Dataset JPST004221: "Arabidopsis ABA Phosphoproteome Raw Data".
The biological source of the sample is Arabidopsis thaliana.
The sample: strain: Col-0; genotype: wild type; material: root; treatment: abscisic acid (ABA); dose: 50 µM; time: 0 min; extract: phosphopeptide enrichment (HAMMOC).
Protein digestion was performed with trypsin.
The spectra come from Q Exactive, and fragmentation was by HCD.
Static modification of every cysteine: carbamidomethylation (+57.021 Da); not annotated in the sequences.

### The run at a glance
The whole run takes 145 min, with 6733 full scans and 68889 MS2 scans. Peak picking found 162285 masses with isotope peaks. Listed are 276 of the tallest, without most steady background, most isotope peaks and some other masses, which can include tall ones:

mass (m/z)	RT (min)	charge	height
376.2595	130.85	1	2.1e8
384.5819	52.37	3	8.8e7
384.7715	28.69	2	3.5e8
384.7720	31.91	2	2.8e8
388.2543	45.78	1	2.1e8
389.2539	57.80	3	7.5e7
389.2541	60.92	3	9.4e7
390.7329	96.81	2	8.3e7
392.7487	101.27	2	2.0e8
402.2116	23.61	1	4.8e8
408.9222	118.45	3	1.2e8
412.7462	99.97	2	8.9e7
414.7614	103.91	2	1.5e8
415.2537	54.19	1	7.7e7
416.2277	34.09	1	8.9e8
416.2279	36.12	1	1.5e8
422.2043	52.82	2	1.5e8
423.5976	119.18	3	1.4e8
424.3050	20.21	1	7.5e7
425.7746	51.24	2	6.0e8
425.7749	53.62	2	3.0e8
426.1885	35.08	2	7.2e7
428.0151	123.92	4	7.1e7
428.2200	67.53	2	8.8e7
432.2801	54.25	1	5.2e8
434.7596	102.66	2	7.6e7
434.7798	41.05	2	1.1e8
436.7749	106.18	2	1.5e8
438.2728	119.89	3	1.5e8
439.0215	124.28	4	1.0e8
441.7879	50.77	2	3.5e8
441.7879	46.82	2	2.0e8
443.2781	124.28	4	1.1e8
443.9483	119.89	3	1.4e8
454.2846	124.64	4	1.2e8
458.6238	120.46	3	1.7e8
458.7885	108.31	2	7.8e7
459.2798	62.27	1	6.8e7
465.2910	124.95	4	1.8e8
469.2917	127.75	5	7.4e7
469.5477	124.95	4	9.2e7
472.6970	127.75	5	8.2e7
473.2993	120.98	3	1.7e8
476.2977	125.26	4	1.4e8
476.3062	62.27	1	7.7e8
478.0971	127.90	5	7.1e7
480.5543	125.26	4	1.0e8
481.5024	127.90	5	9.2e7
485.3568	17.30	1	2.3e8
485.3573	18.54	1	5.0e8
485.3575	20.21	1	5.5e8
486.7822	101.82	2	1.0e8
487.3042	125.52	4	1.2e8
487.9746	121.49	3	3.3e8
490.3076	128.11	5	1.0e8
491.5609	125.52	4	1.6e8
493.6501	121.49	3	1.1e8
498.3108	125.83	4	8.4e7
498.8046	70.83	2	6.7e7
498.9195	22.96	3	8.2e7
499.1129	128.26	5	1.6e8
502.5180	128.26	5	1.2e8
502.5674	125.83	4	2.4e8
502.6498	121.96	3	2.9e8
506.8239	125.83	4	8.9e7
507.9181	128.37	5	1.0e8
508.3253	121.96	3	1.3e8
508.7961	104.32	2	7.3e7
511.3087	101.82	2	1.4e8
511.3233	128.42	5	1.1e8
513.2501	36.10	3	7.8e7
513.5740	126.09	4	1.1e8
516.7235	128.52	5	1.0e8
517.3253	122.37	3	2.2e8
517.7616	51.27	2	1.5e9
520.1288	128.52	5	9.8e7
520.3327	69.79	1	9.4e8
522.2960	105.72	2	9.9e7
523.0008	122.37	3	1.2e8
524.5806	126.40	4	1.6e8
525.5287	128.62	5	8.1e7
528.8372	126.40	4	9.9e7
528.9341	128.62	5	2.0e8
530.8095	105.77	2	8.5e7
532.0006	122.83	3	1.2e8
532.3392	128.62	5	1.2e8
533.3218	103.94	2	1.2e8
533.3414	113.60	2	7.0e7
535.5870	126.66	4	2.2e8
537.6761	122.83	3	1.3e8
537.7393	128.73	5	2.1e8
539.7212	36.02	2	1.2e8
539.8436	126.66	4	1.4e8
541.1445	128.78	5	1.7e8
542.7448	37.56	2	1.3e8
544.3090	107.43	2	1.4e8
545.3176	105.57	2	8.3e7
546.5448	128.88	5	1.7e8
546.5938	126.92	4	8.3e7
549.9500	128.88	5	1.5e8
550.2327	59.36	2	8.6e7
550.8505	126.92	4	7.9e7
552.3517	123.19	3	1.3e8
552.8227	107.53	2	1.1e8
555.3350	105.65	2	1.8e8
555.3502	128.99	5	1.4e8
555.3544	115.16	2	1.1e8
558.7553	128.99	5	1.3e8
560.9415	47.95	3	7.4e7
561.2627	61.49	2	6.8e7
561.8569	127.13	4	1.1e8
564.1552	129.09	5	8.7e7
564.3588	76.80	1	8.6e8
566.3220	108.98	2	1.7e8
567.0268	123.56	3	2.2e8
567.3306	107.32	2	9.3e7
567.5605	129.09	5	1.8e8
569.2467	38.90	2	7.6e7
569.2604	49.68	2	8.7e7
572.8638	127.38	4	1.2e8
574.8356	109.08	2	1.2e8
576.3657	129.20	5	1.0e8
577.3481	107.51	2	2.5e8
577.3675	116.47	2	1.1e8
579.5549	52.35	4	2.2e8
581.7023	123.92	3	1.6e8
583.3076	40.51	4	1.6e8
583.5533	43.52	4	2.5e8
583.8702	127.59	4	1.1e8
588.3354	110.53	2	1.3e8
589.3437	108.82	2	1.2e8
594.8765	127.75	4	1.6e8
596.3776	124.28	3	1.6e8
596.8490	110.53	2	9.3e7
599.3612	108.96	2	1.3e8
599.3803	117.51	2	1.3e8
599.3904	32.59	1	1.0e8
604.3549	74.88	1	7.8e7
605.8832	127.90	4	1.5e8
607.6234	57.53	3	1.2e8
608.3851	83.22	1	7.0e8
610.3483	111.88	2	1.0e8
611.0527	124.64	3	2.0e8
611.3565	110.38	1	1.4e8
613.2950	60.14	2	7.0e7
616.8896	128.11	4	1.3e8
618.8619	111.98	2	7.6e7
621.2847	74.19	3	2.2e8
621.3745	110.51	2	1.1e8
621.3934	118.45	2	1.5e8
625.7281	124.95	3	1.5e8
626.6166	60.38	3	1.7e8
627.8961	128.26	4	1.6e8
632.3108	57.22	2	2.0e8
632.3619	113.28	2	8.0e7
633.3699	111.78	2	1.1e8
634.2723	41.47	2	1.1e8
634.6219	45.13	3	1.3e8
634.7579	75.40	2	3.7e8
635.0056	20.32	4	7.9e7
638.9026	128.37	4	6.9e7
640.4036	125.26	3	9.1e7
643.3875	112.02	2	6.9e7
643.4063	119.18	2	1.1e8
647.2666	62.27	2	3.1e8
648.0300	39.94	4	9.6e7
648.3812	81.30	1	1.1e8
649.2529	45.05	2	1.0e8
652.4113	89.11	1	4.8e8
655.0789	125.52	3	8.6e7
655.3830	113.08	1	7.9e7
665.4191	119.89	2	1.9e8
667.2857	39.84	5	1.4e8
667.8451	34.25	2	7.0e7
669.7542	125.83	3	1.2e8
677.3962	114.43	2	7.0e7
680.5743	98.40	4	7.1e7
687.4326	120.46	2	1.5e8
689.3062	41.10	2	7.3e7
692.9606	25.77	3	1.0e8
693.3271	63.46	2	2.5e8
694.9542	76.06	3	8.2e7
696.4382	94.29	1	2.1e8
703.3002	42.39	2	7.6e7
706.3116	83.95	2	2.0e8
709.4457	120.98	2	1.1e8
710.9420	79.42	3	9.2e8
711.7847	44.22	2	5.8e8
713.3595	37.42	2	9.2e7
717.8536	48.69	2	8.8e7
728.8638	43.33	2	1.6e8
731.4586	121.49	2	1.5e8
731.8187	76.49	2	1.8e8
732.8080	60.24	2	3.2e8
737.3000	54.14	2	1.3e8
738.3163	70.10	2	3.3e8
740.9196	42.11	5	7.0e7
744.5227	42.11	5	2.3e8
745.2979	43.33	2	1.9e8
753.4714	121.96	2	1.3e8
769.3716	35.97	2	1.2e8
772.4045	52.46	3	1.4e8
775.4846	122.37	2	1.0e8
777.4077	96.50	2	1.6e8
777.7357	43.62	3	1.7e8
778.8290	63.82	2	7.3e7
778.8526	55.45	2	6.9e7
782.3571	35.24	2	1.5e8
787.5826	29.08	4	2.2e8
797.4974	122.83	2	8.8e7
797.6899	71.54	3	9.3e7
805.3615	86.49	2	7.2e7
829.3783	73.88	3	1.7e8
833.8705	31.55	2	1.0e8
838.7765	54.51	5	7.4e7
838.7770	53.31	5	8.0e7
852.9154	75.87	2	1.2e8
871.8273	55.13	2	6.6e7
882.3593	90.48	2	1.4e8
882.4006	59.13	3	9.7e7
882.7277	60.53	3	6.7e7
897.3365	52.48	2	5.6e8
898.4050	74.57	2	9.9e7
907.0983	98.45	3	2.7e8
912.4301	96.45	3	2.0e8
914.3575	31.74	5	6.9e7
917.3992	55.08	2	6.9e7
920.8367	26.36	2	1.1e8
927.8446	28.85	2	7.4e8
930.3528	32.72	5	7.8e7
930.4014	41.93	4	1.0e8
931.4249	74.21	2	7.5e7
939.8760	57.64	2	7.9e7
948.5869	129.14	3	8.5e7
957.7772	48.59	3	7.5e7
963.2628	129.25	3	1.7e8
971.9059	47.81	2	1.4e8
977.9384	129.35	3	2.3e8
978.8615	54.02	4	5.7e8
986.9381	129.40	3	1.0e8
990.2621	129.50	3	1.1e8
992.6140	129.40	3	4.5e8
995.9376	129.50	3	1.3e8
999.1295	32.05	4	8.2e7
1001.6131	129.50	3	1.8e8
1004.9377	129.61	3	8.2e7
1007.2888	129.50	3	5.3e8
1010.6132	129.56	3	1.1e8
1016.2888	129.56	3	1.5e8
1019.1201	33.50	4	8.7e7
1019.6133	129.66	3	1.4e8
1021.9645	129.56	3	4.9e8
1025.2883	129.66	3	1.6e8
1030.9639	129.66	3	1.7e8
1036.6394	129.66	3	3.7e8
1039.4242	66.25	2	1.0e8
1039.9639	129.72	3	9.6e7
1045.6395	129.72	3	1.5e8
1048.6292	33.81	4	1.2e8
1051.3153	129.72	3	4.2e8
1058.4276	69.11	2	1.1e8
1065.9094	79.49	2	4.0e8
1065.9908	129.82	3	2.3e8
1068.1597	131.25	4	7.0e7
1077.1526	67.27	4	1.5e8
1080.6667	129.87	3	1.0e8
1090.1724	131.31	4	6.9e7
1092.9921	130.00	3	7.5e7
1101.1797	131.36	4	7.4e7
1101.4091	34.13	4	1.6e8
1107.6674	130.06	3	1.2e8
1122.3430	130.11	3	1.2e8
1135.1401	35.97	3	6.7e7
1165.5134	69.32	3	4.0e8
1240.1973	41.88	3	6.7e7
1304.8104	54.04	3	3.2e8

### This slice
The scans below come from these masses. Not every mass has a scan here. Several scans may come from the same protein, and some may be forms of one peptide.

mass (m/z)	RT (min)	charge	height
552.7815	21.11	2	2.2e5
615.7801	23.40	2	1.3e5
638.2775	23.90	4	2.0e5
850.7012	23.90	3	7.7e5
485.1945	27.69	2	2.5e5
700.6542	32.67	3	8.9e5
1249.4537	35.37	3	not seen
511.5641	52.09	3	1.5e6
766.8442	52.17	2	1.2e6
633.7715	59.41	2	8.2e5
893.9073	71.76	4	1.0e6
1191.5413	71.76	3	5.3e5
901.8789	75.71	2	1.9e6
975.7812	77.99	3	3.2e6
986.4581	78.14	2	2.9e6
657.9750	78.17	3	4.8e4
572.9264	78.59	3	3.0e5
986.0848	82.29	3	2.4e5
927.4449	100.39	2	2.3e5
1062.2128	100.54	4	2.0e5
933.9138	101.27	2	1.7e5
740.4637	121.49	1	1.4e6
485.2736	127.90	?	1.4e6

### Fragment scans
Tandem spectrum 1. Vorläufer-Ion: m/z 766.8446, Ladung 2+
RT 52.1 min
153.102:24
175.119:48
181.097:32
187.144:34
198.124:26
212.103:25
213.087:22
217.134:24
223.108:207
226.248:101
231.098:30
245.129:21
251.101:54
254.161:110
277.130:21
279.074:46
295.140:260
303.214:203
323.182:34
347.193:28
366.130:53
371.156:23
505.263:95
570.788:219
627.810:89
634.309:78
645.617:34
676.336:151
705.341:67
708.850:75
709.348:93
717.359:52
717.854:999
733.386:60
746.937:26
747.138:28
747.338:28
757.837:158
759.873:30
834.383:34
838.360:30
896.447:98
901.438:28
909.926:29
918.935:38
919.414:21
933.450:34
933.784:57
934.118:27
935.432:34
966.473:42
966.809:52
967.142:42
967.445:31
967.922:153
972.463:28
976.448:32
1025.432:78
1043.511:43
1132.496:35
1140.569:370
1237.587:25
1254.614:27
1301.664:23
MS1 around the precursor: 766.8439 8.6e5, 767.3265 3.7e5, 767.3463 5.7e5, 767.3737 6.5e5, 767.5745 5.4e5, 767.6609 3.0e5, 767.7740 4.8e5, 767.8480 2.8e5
What each peak is:
y_1 +R: 175.12
y_2 +K: 303.21
y_6: 733.39
y_7 +Y: 896.45
y_8 +F: 1043.51
y_9 +P: 1140.57
y_9^2: 570.79
y_10 +N: 1254.61
y_10^2: 627.81
y_11^2 +P: 676.34
b_2 +T[Phospho]P: 279.07
y_10-NH3: 1237.59
b_2-H3PO4: 181.10
b_3-H3PO4: 295.14
b_10-H3PO4: 1132.50
parent-H3PO4^2: 717.85
parent-H2O^2: 757.84
PN internal: 212.10
PF-CO internal: 217.13
PF internal: 245.13
Matches:
- T[Phospho]PNPFYVESDKR: secure

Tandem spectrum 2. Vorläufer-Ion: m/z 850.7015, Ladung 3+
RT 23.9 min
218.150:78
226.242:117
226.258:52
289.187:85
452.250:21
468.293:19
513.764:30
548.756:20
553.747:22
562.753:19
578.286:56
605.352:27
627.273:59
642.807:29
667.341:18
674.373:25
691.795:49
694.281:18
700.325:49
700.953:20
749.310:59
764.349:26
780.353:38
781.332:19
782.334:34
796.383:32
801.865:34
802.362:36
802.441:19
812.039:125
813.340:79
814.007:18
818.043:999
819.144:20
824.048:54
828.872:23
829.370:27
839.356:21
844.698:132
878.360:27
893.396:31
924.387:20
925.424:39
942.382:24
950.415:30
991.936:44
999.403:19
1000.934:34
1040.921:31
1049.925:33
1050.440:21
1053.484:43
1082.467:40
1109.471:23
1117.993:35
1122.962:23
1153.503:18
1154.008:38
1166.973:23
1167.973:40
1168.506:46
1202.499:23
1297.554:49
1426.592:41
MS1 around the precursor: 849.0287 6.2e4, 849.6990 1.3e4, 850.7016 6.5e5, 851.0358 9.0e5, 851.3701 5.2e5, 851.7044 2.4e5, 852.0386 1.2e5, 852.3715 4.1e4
What each peak is:
y_2 +AK: 218.15
y_3 +A: 289.19
y_4 +Y: 452.25
y_6 +NT: 667.34
y_7 +E: 796.38
y_8 +E: 925.42
y_9 +Q: 1053.48
y_10 +D: 1168.51
y_11 +E: 1297.55
y_12 +E: 1426.59
y_13^2 +H: 782.33
b_4: 468.29
b_5 +H: 605.35
b_9^2: 562.75
b_10^2 +E: 627.27
b_11^2 +E: 691.80
b_12^2 +D: 749.31
b_13^2 +Q: 813.34
b_15^2 +EE: 942.38
b_16^2 +N: 999.40
b_17^2 +T: 1049.93
b_19^2 +YA: 1166.97
b_20^2 +A: 1202.50
y_16-H3PO4^2: 924.39
b_6-H3PO4: 674.37
b_9-H3PO4^2: 513.76
b_9-H2O^2: 553.75
b_10-H3PO4^2: 578.29
b_11-H3PO4^2: 642.81
b_12-H3PO4^2: 700.33
b_13-H3PO4^2: 764.35
b_14-H3PO4^2: 828.87
b_15-H3PO4^2: 893.40
b_16-H3PO4^2: 950.42
b_17-H3PO4^2: 1000.93
b_17-H2O^2: 1040.92
b_18-H3PO4^2: 1082.47
b_19-H3PO4^2: 1117.99
b_20-H3PO4^2: 1153.50
parent-H3PO4^3: 818.04
parent-H2O^3: 844.70
b_14-H3PO4^2 M+1: 829.37
b_20-H3PO4^2 M+1: 1154.01
Matches:
- LPTRHS[Phospho]QSHEEDQEENTYAAK: probable
- LPTRHSQS[Phospho]HEEDQEENTYAAK: outside chance

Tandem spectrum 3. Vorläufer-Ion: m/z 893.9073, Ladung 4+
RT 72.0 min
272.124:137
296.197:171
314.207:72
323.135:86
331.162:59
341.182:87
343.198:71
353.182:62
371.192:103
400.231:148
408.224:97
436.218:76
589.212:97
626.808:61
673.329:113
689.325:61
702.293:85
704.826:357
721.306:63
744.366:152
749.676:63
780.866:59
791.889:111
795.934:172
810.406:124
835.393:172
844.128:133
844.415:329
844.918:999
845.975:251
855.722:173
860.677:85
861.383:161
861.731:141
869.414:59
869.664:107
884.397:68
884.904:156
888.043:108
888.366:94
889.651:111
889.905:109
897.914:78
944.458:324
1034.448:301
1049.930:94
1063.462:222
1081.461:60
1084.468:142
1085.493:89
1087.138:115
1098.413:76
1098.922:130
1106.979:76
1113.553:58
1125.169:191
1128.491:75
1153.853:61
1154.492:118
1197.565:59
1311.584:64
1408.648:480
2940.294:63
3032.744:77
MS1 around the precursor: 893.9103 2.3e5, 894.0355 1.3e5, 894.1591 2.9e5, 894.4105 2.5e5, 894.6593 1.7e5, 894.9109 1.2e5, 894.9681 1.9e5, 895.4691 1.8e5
What each peak is:
y_12: 1311.58
y_13 +P: 1408.65
y_13^2: 704.83
y_17^2: 897.91
y_30^3: 1034.45
y_31^3 +S: 1063.46
y_32^3 +A: 1087.14
y_34^3 +SL: 1153.85
b_3 +ISL: 314.21
b_13^2: 689.33
b_18^2: 889.91
y_15-H2O^2: 780.87
b_3-H2O: 296.20
parent-H3PO4^4: 869.41
parent-NH3^4: 889.65
DSK internal: 331.16
PDK internal: 341.18
parent-H3PO4^4 M+1: 869.66
Matches:
- ISLASPAETS[Phospho]PDKGDASASEAVPDVTDSKDTSESK: outside chance
- ISLAS[Phospho]PAETSPDKGDASASEAVPDVTDSKDTSESK: outside chance

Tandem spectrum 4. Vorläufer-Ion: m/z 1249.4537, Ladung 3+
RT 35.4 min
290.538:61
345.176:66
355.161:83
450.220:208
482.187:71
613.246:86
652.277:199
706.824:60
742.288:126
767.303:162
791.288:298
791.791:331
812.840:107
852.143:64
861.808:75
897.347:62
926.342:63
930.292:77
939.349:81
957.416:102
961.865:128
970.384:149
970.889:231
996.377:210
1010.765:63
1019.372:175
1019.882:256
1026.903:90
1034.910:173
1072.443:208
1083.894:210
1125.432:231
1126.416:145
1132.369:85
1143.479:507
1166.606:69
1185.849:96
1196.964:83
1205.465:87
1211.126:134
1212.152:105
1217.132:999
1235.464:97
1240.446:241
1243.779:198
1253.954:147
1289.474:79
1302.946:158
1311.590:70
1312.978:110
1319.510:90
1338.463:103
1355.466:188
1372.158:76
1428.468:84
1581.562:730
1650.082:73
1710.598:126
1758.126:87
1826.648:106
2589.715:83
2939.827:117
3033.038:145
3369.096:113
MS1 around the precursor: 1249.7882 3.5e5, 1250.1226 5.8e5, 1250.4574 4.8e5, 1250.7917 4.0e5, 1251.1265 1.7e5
What each peak is: no ion series assigned
Matches: unknown

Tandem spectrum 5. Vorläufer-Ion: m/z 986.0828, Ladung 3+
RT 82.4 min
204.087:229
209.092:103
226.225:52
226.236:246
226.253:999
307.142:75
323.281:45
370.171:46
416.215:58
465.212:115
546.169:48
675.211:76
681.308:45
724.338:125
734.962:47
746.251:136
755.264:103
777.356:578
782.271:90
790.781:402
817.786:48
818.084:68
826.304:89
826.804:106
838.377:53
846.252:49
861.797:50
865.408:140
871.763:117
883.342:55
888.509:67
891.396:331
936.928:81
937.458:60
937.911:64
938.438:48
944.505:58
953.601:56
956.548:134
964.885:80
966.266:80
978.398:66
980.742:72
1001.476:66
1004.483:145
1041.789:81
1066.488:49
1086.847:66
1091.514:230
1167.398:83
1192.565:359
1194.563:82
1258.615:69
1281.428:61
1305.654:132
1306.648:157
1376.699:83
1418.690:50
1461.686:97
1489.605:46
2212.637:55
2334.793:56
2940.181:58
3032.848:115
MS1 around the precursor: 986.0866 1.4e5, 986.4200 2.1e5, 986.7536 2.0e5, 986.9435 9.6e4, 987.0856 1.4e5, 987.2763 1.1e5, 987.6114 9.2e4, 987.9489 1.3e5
What each peak is:
y_2 +CK: 307.14
y_4 +GT: 465.21
y_7 +PSQ: 777.36
y_8 +N: 891.40
y_9 +L: 1004.48
y_10 +S: 1091.51
y_11 +T: 1192.57
y_12 +L: 1305.65
y_13 +A: 1376.70
b_5: 546.17
b_6 +E: 675.21
b_7 +A: 746.25
b_10 +CNF: 1167.40
b_11 +N: 1281.43
PSQG internal: 370.17
TSLN internal: 416.22
y_12 M+1: 1306.65
Matches:
- N[Deamidated]GEEDEACNFNNNAALTSLNPSQGTCK: probable

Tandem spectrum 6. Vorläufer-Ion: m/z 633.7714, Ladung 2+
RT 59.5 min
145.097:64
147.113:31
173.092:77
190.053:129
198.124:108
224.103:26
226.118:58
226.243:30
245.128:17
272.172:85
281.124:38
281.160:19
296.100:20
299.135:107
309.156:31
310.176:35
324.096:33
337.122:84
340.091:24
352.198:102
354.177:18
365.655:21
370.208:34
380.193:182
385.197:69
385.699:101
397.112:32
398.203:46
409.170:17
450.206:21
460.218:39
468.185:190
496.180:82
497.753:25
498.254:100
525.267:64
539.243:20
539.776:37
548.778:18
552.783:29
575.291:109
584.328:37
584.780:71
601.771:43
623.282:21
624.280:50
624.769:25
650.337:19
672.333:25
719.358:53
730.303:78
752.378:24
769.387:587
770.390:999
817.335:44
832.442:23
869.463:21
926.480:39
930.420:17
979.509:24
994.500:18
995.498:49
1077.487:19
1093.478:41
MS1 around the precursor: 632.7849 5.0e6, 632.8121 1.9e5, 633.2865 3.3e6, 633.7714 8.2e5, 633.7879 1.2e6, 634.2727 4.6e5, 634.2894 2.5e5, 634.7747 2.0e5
What each peak is:
y_2 +PR: 272.17
y_6: 730.30
y_6^2: 365.66
y_7 +S: 817.34
y_7^2: 409.17
y_8 +L: 930.42
y_9 +F: 1077.49
y_9^2: 539.24
b_1 +[Acetyl]-M[Oxidation]: 190.05
b_2 +F: 337.12
b_3 +L: 450.21
y_7-H3PO4: 719.36
y_8-H3PO4: 832.44
y_9-H3PO4: 979.51
parent-H3PO4^2: 584.78
parent-CH4SO^2: 601.77
parent-H2O^2: 624.77
Matches:
- [Acetyl]-M[Oxidation]FLSPGHS[Phospho]PR: probable

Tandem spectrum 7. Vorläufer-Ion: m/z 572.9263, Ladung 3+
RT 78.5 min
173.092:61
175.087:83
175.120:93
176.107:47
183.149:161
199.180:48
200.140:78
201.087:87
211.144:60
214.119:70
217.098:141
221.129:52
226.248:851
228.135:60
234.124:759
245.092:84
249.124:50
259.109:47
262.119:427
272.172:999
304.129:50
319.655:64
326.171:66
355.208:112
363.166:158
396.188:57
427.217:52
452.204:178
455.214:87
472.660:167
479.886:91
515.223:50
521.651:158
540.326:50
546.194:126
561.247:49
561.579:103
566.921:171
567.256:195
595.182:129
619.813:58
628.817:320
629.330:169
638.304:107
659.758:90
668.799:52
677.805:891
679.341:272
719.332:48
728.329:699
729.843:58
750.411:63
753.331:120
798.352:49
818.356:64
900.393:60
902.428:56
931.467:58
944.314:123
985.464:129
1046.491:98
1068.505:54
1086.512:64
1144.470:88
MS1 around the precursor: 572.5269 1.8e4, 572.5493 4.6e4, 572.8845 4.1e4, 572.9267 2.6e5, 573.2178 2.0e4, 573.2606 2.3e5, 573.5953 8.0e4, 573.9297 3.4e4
What each peak is:
y_1 +R: 175.12
y_2 +P: 272.17
y_5 +GKT[Phospho]: 638.30
y_5^2: 319.66
y_6 +D: 753.33
y_7 +F: 900.39
y_8^2 +E: 515.22
y_9 +D: 1144.47
y_11^2 +PL: 677.81
y_11^3: 452.20
y_12^2 +T: 728.33
b_2 +NF: 262.12
b_3 +T: 363.17
y_3-H3PO4: 355.21
y_5-H3PO4: 540.33
y_8-H3PO4: 931.47
y_9-H3PO4: 1046.49
y_11-H3PO4^2: 628.82
y_11-H2O^2: 668.80
y_12-H3PO4^2: 679.34
y_12-H2O^2: 719.33
b_2-NH3: 245.09
a_2: 234.12
parent-H2O^3: 566.92
parent-NH3^3: 567.26
PL-CO internal: 183.15
PL internal: 211.14
FT-CO internal: 221.13
FT internal: 249.12
PLD internal: 326.17
TPLD internal: 427.22
PLDE internal: 455.21
Matches:
- NFTPLDEFDGKT[Phospho]PR: secure

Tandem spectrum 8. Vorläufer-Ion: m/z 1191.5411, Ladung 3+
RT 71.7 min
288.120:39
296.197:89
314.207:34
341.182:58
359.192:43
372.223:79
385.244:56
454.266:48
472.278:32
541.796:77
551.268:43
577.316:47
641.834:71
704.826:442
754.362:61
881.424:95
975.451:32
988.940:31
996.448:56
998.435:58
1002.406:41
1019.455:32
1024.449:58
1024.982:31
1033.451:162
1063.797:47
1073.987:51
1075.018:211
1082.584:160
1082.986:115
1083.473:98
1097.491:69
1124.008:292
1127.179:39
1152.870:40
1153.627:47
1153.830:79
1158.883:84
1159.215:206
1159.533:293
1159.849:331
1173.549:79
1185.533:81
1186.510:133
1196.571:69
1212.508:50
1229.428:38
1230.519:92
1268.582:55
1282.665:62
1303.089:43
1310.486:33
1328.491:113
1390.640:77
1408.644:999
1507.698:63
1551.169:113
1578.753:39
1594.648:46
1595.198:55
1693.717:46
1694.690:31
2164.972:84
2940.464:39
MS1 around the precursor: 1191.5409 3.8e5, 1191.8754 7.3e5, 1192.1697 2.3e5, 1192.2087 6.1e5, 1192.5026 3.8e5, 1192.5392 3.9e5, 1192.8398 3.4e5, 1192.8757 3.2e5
What each peak is:
y_5: 551.27
y_8 +SKD: 881.42
y_9 +D: 996.45
y_10 +T: 1097.49
y_11 +V: 1196.57
y_13 +PD: 1408.64
y_13^2: 704.83
y_14 +V: 1507.70
y_14^2: 754.36
y_15 +A: 1578.75
y_25^2: 1268.58
y_30^2: 1551.17
b_3 +ISL: 314.21
b_4 +A: 385.24
b_5 +S: 472.28
b_21^2: 1033.45
b_22 +V: 2164.97
b_22^2: 1082.99
y_13-H2O: 1390.64
y_26-H3PO4^2: 1303.09
b_3-H2O: 296.20
b_5-H2O: 454.27
b_10-H2O: 1019.46
b_21-H2O^2: 1024.45
b_22-H2O^2: 1073.99
parent-H3PO4^3: 1158.88
parent-H2O^3: 1185.53
ASE internal: 288.12
PDK internal: 341.18
SLAS internal: 359.19
parent-H3PO4^3 M+1: 1159.22
Matches:
- ISLASPAETS[Phospho]PDKGDASASEAVPDVTDSKDTSESK: probable

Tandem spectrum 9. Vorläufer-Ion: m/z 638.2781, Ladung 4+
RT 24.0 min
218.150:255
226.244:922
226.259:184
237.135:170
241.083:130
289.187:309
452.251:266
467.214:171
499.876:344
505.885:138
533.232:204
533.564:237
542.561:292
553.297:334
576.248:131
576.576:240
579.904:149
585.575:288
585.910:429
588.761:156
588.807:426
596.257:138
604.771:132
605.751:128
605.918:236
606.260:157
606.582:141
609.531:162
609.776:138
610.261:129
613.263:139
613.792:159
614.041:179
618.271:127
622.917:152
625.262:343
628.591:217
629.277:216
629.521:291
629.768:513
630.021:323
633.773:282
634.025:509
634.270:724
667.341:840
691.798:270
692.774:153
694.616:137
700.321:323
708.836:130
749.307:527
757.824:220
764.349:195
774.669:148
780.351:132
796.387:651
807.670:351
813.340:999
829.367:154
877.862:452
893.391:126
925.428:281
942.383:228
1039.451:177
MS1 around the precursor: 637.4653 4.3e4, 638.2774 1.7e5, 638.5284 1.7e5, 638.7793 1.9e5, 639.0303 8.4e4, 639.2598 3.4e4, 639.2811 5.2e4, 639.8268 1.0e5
What each peak is:
y_2 +AK: 218.15
y_3 +A: 289.19
y_4 +Y: 452.25
y_5 +T: 553.30
y_6 +N: 667.34
y_7 +E: 796.39
y_8 +E: 925.43
b_11^2: 691.80
b_12^2 +D: 749.31
b_12^3: 499.88
b_13^2 +Q: 813.34
b_13^3: 542.56
b_14^2 +E: 877.86
b_14^3: 585.58
b_15^2 +E: 942.38
b_15^3: 628.59
y_10-NH3^2: 576.25
b_10-H2O^2: 618.27
b_12-H3PO4^2: 700.32
b_13-H3PO4^2: 764.35
b_15-H3PO4^2: 893.39
parent-H2O^4: 633.77
parent-NH3^4: 634.03
b_14^3 M+1: 585.91
parent-NH3^4 M+1: 634.27
Matches:
- LPTRHS[Phospho]QSHEEDQEENTYAAK: uncertain
- LPTRHSQS[Phospho]HEEDQEENTYAAK: outside chance
- LPT[Phospho]RHSQSHEEDQEENTYAAK: outside chance

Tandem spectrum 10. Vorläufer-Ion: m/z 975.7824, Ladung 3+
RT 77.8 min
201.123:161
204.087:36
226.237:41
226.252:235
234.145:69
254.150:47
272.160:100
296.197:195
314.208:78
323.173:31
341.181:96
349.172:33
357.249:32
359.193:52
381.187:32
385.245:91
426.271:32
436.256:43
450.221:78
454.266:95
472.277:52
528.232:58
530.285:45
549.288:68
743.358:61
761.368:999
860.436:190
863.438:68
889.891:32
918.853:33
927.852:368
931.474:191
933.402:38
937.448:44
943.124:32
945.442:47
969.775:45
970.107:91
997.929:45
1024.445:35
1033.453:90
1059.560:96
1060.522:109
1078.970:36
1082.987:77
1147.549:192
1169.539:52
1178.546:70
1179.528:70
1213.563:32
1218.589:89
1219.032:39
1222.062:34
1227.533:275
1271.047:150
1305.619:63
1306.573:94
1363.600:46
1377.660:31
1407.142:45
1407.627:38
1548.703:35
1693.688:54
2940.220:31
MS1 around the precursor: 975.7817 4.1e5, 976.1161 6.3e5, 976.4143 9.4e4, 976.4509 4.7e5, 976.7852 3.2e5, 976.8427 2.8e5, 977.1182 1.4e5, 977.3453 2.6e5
Against scan 8, the neutral mass is about 647.28 Da lighter. The peaks in common include that scan's b_3, b_4, b_5, b_21^2 and b_22^2. Moved by the same mass: scan 8's y_8 to 234.15 (y_2 here), y_9 to 349.17 (y_3 here), y_10 to 450.22 (y_4 here), y_11 to 549.29 (y_5 here), y_13 to 761.37 (y_7 here).
What each peak is:
y_2 +SK: 234.15
y_3 +D: 349.17
y_4 +T: 450.22
y_5 +V: 549.29
y_7 +PD: 761.37
y_7^2: 381.19
y_8 +V: 860.44
y_9 +A: 931.47
y_10 +E: 1060.52
y_11 +S: 1147.55
y_12 +A: 1218.59
y_13 +S: 1305.62
y_16 +GDA: 1548.70
y_21^2: 1078.97
y_24^2 +PAE: 1227.53
y_25^2 +S: 1271.05
y_26^2 +A: 1306.57
b_2 +IS: 201.12
b_3 +L: 314.21
b_4 +A: 385.25
b_5 +S: 472.28
b_18^2: 889.89
b_20^2 +SE: 997.93
b_21^2 +A: 1033.45
b_22^2 +V: 1082.99
y_7-H2O: 743.36
y_24-H3PO4^2: 1178.55
y_25-H3PO4^2: 1222.06
b_3-H2O: 296.20
b_5-H2O: 454.27
b_21-H2O^2: 1024.45
a_4: 357.25
parent-H3PO4^3: 943.12
parent-H2O^3: 969.78
parent-NH3^3: 970.11
SLA-H2O internal: 254.15
SLA internal: 272.16
PDK internal: 341.18
SLAS internal: 359.19
PDVTD internal: 528.23
Matches:
- ISLASPAETS[Phospho]PDKGDASASEAVPDVTDSK: probable
- ISLASPAET[Phospho]SPDKGDASASEAVPDVTDSK: outside chance

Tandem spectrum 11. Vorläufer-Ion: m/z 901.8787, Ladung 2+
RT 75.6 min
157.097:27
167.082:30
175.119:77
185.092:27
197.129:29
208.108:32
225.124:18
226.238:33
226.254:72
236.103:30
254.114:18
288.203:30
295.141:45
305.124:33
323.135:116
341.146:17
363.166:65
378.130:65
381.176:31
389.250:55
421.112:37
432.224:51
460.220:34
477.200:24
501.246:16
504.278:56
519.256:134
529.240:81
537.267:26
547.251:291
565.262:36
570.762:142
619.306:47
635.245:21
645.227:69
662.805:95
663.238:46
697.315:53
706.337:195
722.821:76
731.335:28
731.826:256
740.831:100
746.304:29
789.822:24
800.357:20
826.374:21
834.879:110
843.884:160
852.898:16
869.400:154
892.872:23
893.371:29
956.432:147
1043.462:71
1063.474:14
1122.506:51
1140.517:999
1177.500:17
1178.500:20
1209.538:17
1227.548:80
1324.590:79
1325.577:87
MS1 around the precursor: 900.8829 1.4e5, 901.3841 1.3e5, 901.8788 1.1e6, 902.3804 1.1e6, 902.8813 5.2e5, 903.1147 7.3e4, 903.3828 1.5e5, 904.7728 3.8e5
What each peak is:
y_1 +R: 175.12
y_2 +L: 288.20
y_3 +T: 389.25
y_4 +D: 504.28
y_5 +D: 619.31
y_6 +S: 706.34
y_7 +Y: 869.40
y_8 +S: 956.43
y_9 +S: 1043.46
y_10 +P: 1140.52
y_10^2: 570.76
y_11 +S: 1227.55
y_12 +P: 1324.59
y_12^2: 662.81
y_13^2 +S[Phospho]: 746.30
y_14^2 +S: 789.82
b_2 +[Gln->pyro-Glu]-QI: 225.12
b_6: 663.24
y_10-H2O: 1122.51
y_11-H2O: 1209.54
y_13-H3PO4^2: 697.32
y_14-H3PO4^2: 740.83
b_4-H3PO4: 381.18
b_6-H3PO4: 565.26
b_6-H2O: 645.23
a_2: 197.13
a_6: 635.25
parent-H2O^2: 892.87
parent-NH3^2: 893.37
PS-CO internal: 157.10
PS-H2O internal: 167.08
PS internal: 185.09
Matches:
- [Gln->pyro-Glu]-QISS[Phospho]PSPSSYSDDTLR: secure

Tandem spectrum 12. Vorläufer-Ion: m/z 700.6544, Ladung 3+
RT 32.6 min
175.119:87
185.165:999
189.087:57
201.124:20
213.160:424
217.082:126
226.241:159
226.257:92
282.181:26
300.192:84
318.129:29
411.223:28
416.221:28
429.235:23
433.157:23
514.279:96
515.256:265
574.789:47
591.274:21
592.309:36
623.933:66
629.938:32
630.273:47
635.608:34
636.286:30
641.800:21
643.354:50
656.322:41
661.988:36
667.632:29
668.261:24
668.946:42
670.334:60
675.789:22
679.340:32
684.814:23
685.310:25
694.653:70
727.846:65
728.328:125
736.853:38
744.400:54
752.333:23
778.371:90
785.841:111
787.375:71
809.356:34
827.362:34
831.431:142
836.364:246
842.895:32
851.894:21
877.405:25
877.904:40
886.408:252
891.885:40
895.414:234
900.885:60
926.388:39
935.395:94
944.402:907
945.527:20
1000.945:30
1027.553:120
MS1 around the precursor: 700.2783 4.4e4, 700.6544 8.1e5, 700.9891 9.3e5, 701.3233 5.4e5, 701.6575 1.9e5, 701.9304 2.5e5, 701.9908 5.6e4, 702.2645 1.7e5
What each peak is:
y_1 +R: 175.12
y_4 +PQD: 515.26
y_5 +K: 643.35
y_6 +T: 744.40
y_7 +S: 831.43
y_7^2: 416.22
y_9 +PV: 1027.55
y_9^2: 514.28
y_12^2 +SSS[Phospho]: 684.81
y_13^2 +S: 728.33
y_14^2 +D: 785.84
y_15^2 +T: 836.36
y_16^2 +E: 900.89
y_17^2 +S: 944.40
y_17^3: 629.94
y_18^2 +I: 1000.95
y_18^3: 667.63
b_2 +VI: 213.16
b_3 +S: 300.19
b_4 +E: 429.24
y_11-H3PO4^2: 592.31
y_13-H3PO4^2: 679.34
y_14-H3PO4^2: 736.85
y_15-H3PO4^2: 787.38
y_15-H2O^2: 827.36
y_16-H3PO4^2: 851.89
y_16-H2O^2: 891.89
y_17-H3PO4^2: 895.41
y_17-H2O^2: 935.40
b_3-H2O: 282.18
b_4-H2O: 411.22
a_2: 185.17
parent-H2O^3: 694.65
ST internal: 189.09
IS internal: 201.12
SE internal: 217.08
SET internal: 318.13
SETD internal: 433.16
y_17^3 M+1: 630.27
y_12^2 M+1: 685.31
Matches:
- VISETDSSSS[Phospho]PVSTKPQDR: favoured
- VISETDSSS[Phospho]SPVSTKPQDR: outside chance

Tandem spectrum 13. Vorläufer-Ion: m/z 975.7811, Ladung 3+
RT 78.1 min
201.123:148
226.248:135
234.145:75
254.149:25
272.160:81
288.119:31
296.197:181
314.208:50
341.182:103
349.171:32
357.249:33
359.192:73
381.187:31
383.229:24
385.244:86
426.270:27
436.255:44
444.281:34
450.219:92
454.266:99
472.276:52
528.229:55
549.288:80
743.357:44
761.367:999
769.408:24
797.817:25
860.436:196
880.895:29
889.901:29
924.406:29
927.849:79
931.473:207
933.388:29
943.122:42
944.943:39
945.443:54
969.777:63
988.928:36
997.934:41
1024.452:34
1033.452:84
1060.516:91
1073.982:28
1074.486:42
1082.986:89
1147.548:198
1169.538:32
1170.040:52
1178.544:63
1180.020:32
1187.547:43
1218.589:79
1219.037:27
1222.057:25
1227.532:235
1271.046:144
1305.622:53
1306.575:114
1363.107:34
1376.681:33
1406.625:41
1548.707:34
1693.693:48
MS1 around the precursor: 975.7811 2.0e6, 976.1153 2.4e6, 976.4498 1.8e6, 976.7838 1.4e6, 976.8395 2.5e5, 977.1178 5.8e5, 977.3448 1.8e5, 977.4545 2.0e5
Same precursor as scan 10 and at about the same time. Recurring here: that scan's y_10, y_11, y_12, y_13, y_16, y_24^2, y_25^2 and y_26^2.
What each peak is:
y_2 +SK: 234.15
y_3 +D: 349.17
y_4 +T: 450.22
y_5 +V: 549.29
y_7 +PD: 761.37
y_7^2: 381.19
y_8 +V: 860.44
y_9 +A: 931.47
y_10 +E: 1060.52
y_11 +S: 1147.55
y_12 +A: 1218.59
y_13 +S: 1305.62
y_16 +GDA: 1548.71
y_19^2 +PDK: 944.94
y_24^2: 1227.53
y_25^2 +S: 1271.05
y_26^2 +A: 1306.58
y_27^2 +L: 1363.11
y_28^2 +S: 1406.63
b_2 +IS: 201.12
b_3 +L: 314.21
b_4 +A: 385.24
b_5 +S: 472.28
b_8 +PAE: 769.41
b_18^2: 889.90
b_20^2 +SE: 997.93
b_21^2 +A: 1033.45
b_22^2 +V: 1082.99
y_7-H2O: 743.36
y_24-H3PO4^2: 1178.54
y_25-H3PO4^2: 1222.06
b_3-H2O: 296.20
b_5-H2O: 454.27
b_18-H2O^2: 880.90
b_19-H2O^2: 924.41
b_20-H2O^2: 988.93
b_21-H2O^2: 1024.45
b_22-H2O^2: 1073.98
b_24-H2O^2: 1180.02
a_4: 357.25
a_5: 444.28
parent-H3PO4^3: 943.12
parent-H2O^3: 969.78
SLA-H2O internal: 254.15
SLA internal: 272.16
ASE internal: 288.12
PDK internal: 341.18
SLAS internal: 359.19
PDVTD internal: 528.23
y_19^2 M+1: 945.44
b_22-H2O^2 M+1: 1074.49
Matches:
- ISLASPAETS[Phospho]PDKGDASASEAVPDVTDSK: probable
- ISLASPAET[Phospho]SPDKGDASASEAVPDVTDSK: outside chance

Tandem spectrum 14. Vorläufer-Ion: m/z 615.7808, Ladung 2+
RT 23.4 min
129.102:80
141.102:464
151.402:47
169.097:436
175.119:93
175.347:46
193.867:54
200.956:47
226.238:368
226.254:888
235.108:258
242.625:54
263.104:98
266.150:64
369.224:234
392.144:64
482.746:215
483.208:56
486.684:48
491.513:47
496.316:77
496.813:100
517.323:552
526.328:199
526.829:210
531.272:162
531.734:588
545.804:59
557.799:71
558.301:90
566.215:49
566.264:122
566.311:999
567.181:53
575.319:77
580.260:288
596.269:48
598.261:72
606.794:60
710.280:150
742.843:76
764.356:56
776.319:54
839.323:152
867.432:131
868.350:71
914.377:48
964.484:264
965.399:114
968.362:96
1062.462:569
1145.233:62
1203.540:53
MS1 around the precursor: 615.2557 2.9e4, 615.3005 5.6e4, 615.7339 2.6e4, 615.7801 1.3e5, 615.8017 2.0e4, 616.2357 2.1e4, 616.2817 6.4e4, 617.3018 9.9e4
What each peak is:
y_1 +R: 175.12
y_3 +PP: 369.22
y_8: 868.35
y_9 +P: 965.40
y_9^2: 483.21
y_10 +P: 1062.46
y_10^2: 531.73
y_11^2 +P: 580.26
b_2 +AP: 169.10
b_3 +P: 266.15
y_9-H3PO4: 867.43
y_10-H3PO4: 964.48
y_10-H3PO4^2: 482.75
y_11-H3PO4^2: 531.27
b_9-H3PO4: 764.36
a_2: 141.10
Matches:
- APPPSSTGS[Phospho]PPR: uncertain
- APPPSS[Phospho]TGSPPR: outside chance
- APPPS[Phospho]STGSPPR: outside chance
- APPPSST[Phospho]GSPPR: outside chance

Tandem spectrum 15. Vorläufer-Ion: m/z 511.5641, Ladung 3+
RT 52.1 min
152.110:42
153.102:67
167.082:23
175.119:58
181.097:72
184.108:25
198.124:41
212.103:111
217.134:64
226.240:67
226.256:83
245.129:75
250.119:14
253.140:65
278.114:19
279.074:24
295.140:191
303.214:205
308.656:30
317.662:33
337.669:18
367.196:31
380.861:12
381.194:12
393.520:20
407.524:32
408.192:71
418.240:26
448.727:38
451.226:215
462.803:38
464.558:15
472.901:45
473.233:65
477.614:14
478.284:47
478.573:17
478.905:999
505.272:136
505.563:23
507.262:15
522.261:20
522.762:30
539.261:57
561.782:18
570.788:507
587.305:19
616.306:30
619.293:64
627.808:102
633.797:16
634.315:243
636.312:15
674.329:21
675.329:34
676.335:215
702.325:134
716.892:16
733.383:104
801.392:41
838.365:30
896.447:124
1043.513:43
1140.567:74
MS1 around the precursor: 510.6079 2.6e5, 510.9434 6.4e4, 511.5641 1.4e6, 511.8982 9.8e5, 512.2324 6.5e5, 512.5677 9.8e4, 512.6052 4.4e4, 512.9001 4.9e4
Same neutral mass as scan 1, in a different charge state and at about the same time. Shared peaks include that scan's y_2, y_6, y_7, y_8, y_9, y_9^2, y_10^2 and y_11^2.
What each peak is:
y_1 +R: 175.12
y_2 +K: 303.21
y_2^2: 152.11
y_3 +D: 418.24
y_4 +S: 505.27
y_4^2: 253.14
y_5 +E: 634.32
y_5^2: 317.66
y_6 +V: 733.38
y_6^2: 367.20
y_7 +Y: 896.45
y_7^2: 448.73
y_8 +F: 1043.51
y_8^2: 522.26
y_9 +P: 1140.57
y_9^2: 570.79
y_9^3: 380.86
y_10^2 +N: 627.81
y_11^2 +P: 676.34
y_11^3: 451.23
b_2 +T[Phospho]P: 279.07
y_5-H2O: 616.31
y_5-H2O^2: 308.66
y_9-H2O^2: 561.78
y_10-NH3^2: 619.29
b_2-H3PO4: 181.10
b_3-H3PO4: 295.14
b_5-H3PO4: 539.26
b_6-H3PO4: 702.33
b_7-H3PO4: 801.39
parent-H3PO4^3: 478.91
parent-H2O^3: 505.56
PN-CO internal: 184.11
PN internal: 212.10
PF-CO internal: 217.13
PF internal: 245.13
PFY internal: 408.19
PFYV internal: 507.26
y_9^3 M+1: 381.19
Matches:
- T[Phospho]PNPFYVESDKR: secure

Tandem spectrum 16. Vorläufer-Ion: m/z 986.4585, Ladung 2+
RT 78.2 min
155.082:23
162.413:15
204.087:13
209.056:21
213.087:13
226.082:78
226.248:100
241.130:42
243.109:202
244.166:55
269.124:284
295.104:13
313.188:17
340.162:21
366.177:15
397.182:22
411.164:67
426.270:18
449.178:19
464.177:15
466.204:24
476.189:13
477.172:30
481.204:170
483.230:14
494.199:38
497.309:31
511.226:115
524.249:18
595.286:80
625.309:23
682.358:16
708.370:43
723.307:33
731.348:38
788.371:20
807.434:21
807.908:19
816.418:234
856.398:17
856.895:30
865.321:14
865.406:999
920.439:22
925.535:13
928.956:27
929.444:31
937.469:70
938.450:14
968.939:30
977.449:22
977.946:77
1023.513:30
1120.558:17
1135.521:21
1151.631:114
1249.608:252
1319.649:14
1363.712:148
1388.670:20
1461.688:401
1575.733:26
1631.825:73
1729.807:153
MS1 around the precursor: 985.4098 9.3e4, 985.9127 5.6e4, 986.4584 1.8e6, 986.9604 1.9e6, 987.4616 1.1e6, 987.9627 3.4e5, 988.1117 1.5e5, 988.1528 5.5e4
What each peak is:
y_2 +PK: 244.17
y_3 +S[Phospho]: 411.16
y_4 +L: 524.25
y_5 +A: 595.29
y_6 +I: 708.37
y_7 +V: 807.43
y_9 +SE: 1023.51
y_11 +PE: 1249.61
y_11^2: 625.31
y_13 +PD: 1461.69
y_13^2: 731.35
y_14 +N: 1575.73
y_14^2: 788.37
y_16 +PG: 1729.81
y_16^2: 865.41
y_17^2 +Q: 929.44
b_2 +NQ: 243.11
b_3 +P: 340.16
b_4 +G: 397.18
b_5 +N: 511.23
b_7 +PD: 723.31
y_3-H3PO4: 313.19
y_4-H3PO4: 426.27
y_5-H3PO4: 497.31
y_9-H3PO4: 925.54
y_10-NH3: 1135.52
y_11-H3PO4: 1151.63
y_13-H3PO4: 1363.71
y_13-H3PO4^2: 682.36
y_16-H3PO4: 1631.83
y_16-H3PO4^2: 816.42
y_16-H2O^2: 856.40
y_16-NH3^2: 856.90
y_17-H2O^2: 920.44
b_2-NH3: 226.08
b_5-NH3: 494.20
a_5: 483.23
parent-H3PO4^2: 937.47
parent-H2O^2: 977.45
parent-NH3^2: 977.95
PG internal: 155.08
PD internal: 213.09
PGN internal: 269.12
PGNP internal: 366.18
ALS[Phospho]P internal: 449.18
PGNPD internal: 481.20
Matches:
- NQPGNPDPESEVIALS[Phospho]PK: secure

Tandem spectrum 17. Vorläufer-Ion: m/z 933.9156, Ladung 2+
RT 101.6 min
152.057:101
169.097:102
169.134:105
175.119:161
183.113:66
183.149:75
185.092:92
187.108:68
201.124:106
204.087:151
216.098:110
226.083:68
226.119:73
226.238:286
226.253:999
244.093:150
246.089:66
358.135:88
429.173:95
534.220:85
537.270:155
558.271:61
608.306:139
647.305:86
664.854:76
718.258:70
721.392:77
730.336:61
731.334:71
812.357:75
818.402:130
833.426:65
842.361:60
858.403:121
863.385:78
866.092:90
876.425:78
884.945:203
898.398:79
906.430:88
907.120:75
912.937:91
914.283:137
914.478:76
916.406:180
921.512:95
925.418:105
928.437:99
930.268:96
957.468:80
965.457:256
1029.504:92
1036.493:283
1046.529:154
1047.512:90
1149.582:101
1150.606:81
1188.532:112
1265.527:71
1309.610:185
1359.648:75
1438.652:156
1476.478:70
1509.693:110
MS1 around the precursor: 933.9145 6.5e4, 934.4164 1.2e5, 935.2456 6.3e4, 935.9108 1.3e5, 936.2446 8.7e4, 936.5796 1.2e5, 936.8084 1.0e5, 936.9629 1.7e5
What each peak is:
y_4: 537.27
y_5 +A: 608.31
y_6 +I: 721.39
y_8 +DE: 965.46
y_9 +A: 1036.49
y_10 +L: 1149.58
y_11 +C: 1309.61
y_12 +E: 1438.65
y_13 +A: 1509.69
b_2 +NE: 244.09
b_3 +N: 358.14
b_4 +A: 429.17
b_2-H2O: 226.08
a_2: 216.10
Matches:
- NENAECLADEIADQFK: secure

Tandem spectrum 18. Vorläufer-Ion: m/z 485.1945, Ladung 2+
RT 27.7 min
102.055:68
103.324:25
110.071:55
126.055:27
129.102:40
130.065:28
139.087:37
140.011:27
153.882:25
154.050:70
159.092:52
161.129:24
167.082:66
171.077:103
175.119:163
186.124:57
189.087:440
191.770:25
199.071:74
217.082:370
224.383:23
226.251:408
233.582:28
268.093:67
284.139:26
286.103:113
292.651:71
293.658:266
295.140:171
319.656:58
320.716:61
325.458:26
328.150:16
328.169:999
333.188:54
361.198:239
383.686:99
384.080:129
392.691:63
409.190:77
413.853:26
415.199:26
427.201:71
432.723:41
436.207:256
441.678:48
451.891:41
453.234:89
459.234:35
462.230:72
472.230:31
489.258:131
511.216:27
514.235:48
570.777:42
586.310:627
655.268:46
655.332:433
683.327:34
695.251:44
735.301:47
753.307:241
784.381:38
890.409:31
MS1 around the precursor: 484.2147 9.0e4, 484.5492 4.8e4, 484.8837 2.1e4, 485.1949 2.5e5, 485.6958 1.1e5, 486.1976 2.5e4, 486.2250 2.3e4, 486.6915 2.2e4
What each peak is:
y_1 +R: 175.12
y_2 +W: 361.20
y_3 +Q: 489.26
y_4 +P: 586.31
y_4^2: 293.66
y_5 +S[Phospho]: 753.31
y_6^2 +E: 441.68
b_2 +SE: 217.08
b_3 +S[Phospho]: 384.08
y_3-NH3: 472.23
y_5-H3PO4: 655.33
y_5-H2O: 735.30
y_5-H3PO4^2: 328.17
y_6-H3PO4^2: 392.69
b_2-H2O: 199.07
b_3-H3PO4: 286.10
b_5-H3PO4: 511.22
a_2: 189.09
parent-H3PO4^2: 436.21
Imm-E: 102.06
Imm-W: 159.09
Matches:
- SES[Phospho]PQWR: probable

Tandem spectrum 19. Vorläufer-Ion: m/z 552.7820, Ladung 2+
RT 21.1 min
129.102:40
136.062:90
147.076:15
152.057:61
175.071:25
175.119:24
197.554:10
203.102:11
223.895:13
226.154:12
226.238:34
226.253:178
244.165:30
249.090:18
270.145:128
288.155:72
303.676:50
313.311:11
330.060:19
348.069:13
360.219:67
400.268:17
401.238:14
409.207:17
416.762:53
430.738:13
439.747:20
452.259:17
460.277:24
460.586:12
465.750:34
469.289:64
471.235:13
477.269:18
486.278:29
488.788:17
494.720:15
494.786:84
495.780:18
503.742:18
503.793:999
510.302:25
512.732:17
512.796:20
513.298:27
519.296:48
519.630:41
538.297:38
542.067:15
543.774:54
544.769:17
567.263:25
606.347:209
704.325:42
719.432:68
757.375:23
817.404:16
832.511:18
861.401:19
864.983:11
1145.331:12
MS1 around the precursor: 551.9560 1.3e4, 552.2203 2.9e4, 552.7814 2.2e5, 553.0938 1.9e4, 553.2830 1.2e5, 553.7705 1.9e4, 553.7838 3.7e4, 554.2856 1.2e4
What each peak is:
y_2 +PK: 244.17
y_3 +R: 400.27
y_4 +S[Phospho]: 567.26
y_5 +H: 704.33
y_6 +L: 817.40
y_6^2: 409.21
y_7^2 +L: 465.75
b_2 +SS: 175.07
b_3 +L: 288.16
b_4 +L: 401.24
b_5 +H: 538.30
b_7 +S[Phospho]R: 861.40
y_1-H2O: 129.10
y_2-H2O: 226.15
y_4-H3PO4: 469.29
y_5-H3PO4: 606.35
y_5-H3PO4^2: 303.68
y_6-H3PO4: 719.43
y_6-H3PO4^2: 360.22
y_7-H3PO4: 832.51
y_7-H3PO4^2: 416.76
y_8-H3PO4^2: 460.28
b_3-H2O: 270.15
b_8-H3PO4^2: 430.74
a_2: 147.08
a_5: 510.30
parent-H3PO4^2: 503.79
parent-H2O^2: 543.77
Matches:
- SSLLHS[Phospho]RPK: favoured
- SSILHS[Phospho]RPK: outside chance

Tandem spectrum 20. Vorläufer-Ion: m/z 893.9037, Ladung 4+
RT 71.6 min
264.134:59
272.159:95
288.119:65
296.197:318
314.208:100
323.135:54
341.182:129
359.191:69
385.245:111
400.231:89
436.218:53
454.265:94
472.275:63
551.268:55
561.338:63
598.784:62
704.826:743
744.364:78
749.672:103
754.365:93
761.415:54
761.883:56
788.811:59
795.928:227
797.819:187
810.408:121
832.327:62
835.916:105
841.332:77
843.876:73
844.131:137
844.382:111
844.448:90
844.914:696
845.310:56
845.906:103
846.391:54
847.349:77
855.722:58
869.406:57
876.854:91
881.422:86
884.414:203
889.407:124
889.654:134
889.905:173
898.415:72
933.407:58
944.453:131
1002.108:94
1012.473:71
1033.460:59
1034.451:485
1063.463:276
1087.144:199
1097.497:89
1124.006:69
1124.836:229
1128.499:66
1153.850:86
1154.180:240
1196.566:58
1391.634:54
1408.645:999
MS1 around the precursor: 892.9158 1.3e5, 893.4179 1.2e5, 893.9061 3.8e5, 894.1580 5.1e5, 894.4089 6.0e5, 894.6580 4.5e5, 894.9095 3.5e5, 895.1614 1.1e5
Same neutral mass as scan 8, in a different charge state and at about the same time. The peaks in common include scan 8's b_21^2, y_5, y_8, y_10, y_11, y_13, y_13^2 and y_14^2.
What each peak is:
y_5: 551.27
y_8 +SKD: 881.42
y_10 +TD: 1097.50
y_11 +V: 1196.57
y_11^2: 598.78
y_13 +PD: 1408.65
y_13^2: 704.83
y_14^2 +V: 754.37
y_20^2: 1012.47
y_29^3: 1002.11
y_30^3 +P: 1034.45
y_31^3 +S: 1063.46
y_32^3 +A: 1087.14
y_33^3 +L: 1124.84
y_33^4: 843.88
y_34^3 +S: 1153.85
b_3 +ISL: 314.21
b_4 +A: 385.25
b_5 +S: 472.28
b_18^2: 889.91
b_19^2 +S: 933.41
b_21^2 +EA: 1033.46
y_13-NH3: 1391.63
b_3-H2O: 296.20
b_5-H2O: 454.27
b_16-H3PO4^2: 761.88
b_19-H3PO4^2: 884.41
parent-H3PO4^4: 869.41
parent-H2O^4: 889.41
parent-NH3^4: 889.65
SLA internal: 272.16
ASE internal: 288.12
PDK internal: 341.18
SLAS internal: 359.19
y_33^4 M+1: 844.13
y_33^4 M+2: 844.38
y_34^3 M+1: 1154.18
Matches:
- ISLASPAETS[Phospho]PDKGDASASEAVPDVTDSKDTSESK: favoured
- ISLASPAET[Phospho]SPDKGDASASEAVPDVTDSKDTSESK: outside chance
- ISLAS[Phospho]PAETSPDKGDASASEAVPDVTDSKDTSESK: outside chance

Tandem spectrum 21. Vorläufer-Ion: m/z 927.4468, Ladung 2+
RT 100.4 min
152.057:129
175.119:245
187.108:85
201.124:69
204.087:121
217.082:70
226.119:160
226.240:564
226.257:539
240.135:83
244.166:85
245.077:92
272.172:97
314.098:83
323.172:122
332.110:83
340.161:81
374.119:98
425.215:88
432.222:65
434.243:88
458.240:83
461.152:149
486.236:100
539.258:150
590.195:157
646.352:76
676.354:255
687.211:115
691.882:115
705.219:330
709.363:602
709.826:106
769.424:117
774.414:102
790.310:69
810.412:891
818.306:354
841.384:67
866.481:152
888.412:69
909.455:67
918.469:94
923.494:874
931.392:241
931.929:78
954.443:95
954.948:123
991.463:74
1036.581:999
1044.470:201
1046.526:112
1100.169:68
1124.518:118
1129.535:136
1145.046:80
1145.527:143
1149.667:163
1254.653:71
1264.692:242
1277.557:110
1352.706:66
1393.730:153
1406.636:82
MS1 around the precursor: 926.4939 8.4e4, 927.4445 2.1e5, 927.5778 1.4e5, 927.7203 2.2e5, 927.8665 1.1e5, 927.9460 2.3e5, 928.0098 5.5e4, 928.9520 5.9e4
What each peak is:
y_1 +R: 175.12
y_3 +SY: 425.22
y_4 +N: 539.26
y_6 +GI: 709.36
y_7 +T: 810.41
y_8 +L: 923.49
y_9 +L: 1036.58
y_10 +I: 1149.67
y_11 +D: 1264.69
y_12 +E: 1393.73
b_2 +DT: 217.08
b_3 +D: 332.11
b_4 +E: 461.15
b_5 +E: 590.20
b_6 +D: 705.22
b_7 +I: 818.31
b_8 +L: 931.39
b_9 +L: 1044.47
b_10 +T: 1145.53
b_3-H2O: 314.10
b_6-H2O: 687.21
a_7: 790.31
DE internal: 245.08
DEE internal: 374.12
Matches:
- DTDEEDILLTGINSYR: secure

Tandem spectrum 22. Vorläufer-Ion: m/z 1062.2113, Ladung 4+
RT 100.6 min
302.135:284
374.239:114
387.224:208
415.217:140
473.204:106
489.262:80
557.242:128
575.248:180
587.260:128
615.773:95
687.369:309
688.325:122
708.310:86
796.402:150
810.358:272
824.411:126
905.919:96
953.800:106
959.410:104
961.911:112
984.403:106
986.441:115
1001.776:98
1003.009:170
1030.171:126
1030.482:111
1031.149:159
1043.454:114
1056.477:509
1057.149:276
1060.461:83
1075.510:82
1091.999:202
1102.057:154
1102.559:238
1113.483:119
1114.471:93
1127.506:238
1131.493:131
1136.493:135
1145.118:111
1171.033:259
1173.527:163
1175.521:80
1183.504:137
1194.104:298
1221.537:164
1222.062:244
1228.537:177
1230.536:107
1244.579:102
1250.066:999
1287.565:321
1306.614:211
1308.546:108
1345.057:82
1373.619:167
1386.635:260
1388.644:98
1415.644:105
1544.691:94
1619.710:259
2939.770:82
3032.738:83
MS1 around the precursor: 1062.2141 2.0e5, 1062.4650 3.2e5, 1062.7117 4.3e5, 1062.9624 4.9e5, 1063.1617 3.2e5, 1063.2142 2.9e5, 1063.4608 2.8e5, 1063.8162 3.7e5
What each peak is:
y_3 +VQK: 374.24
y_4 +D: 489.26
y_6 +PT: 687.37
y_10: 1173.53
y_10^2: 587.26
y_11 +G: 1230.54
y_11^2: 615.77
y_12 +G: 1287.57
y_13 +Q: 1415.64
y_13^2: 708.31
y_17^2: 905.92
y_19^2 +DC: 1043.45
y_24^2: 1228.54
y_25^2 +C: 1308.55
b_9: 959.41
b_10 +T: 1060.46
b_11 +A: 1131.49
b_12 +I: 1244.58
b_13 +E: 1373.62
b_11-H2O: 1113.48
b_11-NH3: 1114.47
Matches:
- NNAEDSSLQTAIEWACGQGGADCGPIQQGGPCNDPTDVQK: probable
Probably co-isolated: VSDICIGTSAAPTFFPPHYFSNEDSQGNK, charge 3, m/z 1062.82; its peaks: b_3 302.14, b_4 415.22, b_5 575.25, b_11 1075.51, y_14 1619.71

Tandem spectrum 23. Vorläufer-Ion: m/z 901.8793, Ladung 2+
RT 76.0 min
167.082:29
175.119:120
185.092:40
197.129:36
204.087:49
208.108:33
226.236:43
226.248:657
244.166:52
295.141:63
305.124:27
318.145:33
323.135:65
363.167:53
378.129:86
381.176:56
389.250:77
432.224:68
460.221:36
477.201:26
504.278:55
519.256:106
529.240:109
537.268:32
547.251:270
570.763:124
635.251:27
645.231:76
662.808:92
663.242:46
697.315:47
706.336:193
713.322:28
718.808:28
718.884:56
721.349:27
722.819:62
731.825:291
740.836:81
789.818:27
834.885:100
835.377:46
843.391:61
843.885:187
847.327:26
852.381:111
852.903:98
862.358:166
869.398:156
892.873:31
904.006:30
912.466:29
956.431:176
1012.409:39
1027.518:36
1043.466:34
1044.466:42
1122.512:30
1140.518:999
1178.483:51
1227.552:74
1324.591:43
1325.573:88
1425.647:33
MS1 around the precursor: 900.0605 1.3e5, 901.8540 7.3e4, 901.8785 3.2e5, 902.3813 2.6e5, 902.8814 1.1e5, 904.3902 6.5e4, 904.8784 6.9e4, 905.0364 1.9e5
Same precursor as scan 11 and at about the same time. Recurring here: that scan's y_8, y_9, y_10, y_10^2, y_11, y_12, y_12^2 and y_14^2.
What each peak is:
y_1 +R: 175.12
y_3 +TL: 389.25
y_4 +D: 504.28
y_6 +SD: 706.34
y_7 +Y: 869.40
y_8 +S: 956.43
y_9 +S: 1043.47
y_10 +P: 1140.52
y_10^2: 570.76
y_11 +S: 1227.55
y_12 +P: 1324.59
y_12^2: 662.81
y_14^2 +SS[Phospho]: 789.82
b_6: 663.24
b_8 +PS: 847.33
y_7-NH3: 852.38
y_10-H2O: 1122.51
y_13-H3PO4^2: 697.32
y_14-H3PO4^2: 740.84
b_4-H3PO4: 381.18
b_6-H2O: 645.23
a_2: 197.13
parent-H2O^2: 892.87
PS-H2O internal: 167.08
PS internal: 185.09
y_9 M+1: 1044.47
Matches:
- [Gln->pyro-Glu]-QISS[Phospho]PSPSSYSDDTLR: secure

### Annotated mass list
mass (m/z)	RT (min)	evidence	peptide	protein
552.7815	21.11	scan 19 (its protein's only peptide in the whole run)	SSLLHS[Phospho]RPK (I or L uncertain)	SRK2A (or a close relative) (rests on one peptide)
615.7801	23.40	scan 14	APPPSSTGS[Phospho]PPR (site uncertain)	RH14
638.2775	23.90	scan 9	LPTRHS[Phospho]QSHEEDQEENTYAAK (site uncertain)	Putative serine protease-like protein (Q8RWB6)
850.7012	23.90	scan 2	LPTRHS[Phospho]QSHEEDQEENTYAAK (site uncertain)	Putative serine protease-like protein (Q8RWB6)
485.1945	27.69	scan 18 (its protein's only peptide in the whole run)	SES[Phospho]PQWR	LIMYB (rests on one peptide)
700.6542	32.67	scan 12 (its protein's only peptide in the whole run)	VISETDSSSS[Phospho]PVSTKPQDR (site uncertain)	TTL (rests on one peptide)
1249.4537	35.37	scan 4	unknown	-
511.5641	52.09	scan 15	T[Phospho]PNPFYVESDKR	F17A17.13
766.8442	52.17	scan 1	T[Phospho]PNPFYVESDKR	F17A17.13
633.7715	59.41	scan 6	[Acetyl]-M[Oxidation]FLSPGHS[Phospho]PR	F17A17.13
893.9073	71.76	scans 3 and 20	ISLASPAETS[Phospho]PDKGDASASEAVPDVTDSKDTSESK (site uncertain)	ARP9
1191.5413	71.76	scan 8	ISLASPAETS[Phospho]PDKGDASASEAVPDVTDSKDTSESK	ARP9
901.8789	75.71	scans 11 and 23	[Gln->pyro-Glu]-QISS[Phospho]PSPSSYSDDTLR	F17A17.13
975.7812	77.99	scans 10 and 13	ISLASPAETS[Phospho]PDKGDASASEAVPDVTDSK (site uncertain)	ARP9
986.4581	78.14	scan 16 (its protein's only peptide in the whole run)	NQPGNPDPESEVIALS[Phospho]PK	IDD11 (rests on one peptide)
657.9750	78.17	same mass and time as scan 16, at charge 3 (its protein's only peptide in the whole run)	NQPGNPDPESEVIALS[Phospho]PK	IDD11 (rests on one peptide)
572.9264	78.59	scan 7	NFTPLDEFDGKT[Phospho]PR	F17A17.13
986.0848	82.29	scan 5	N[Deamidated]GEEDEACNFNNNAALTSLNPSQGTCK	PDCB5
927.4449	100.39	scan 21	DTDEEDILLTGINSYR	At3g06035
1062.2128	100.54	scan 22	NNAEDSSLQTAIEWACGQGGADCGPIQQGGPCNDPTDVQK	PDCB5
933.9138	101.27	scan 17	NENAECLADEIADQFK	At3g06035
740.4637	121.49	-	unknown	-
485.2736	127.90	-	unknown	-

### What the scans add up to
- Scans 1, 6, 7, 11, 15 and 23: 4 peptides of DGCR14-like protein (F17A17.13, Q9S7V6). These scans cover residues 1-26, 126-139 and 329-340 of its 508 residues.
- Scans 5 and 22: 2 peptides of PLASMODESMATA CALLOSE-BINDING PROTEIN 5 (PDCB5, Q9M2K6). These scans cover residues 46-85 and 98-124 of its 180 residues.
- Scans 8, 10, 13 and 20: 2 peptides of Actin-related protein 9 (ARP9, Q9LSW2). These scans cover residues 146-180 of its 596 residues. Scan 3 may belong here too.
- Scans 17 and 21: 2 peptides of Uncharacterized GPI-anchored protein At3g06035 (At3g06035, Q84MC0). These scans cover residues 25-40 and 51-66 of its 200 residues.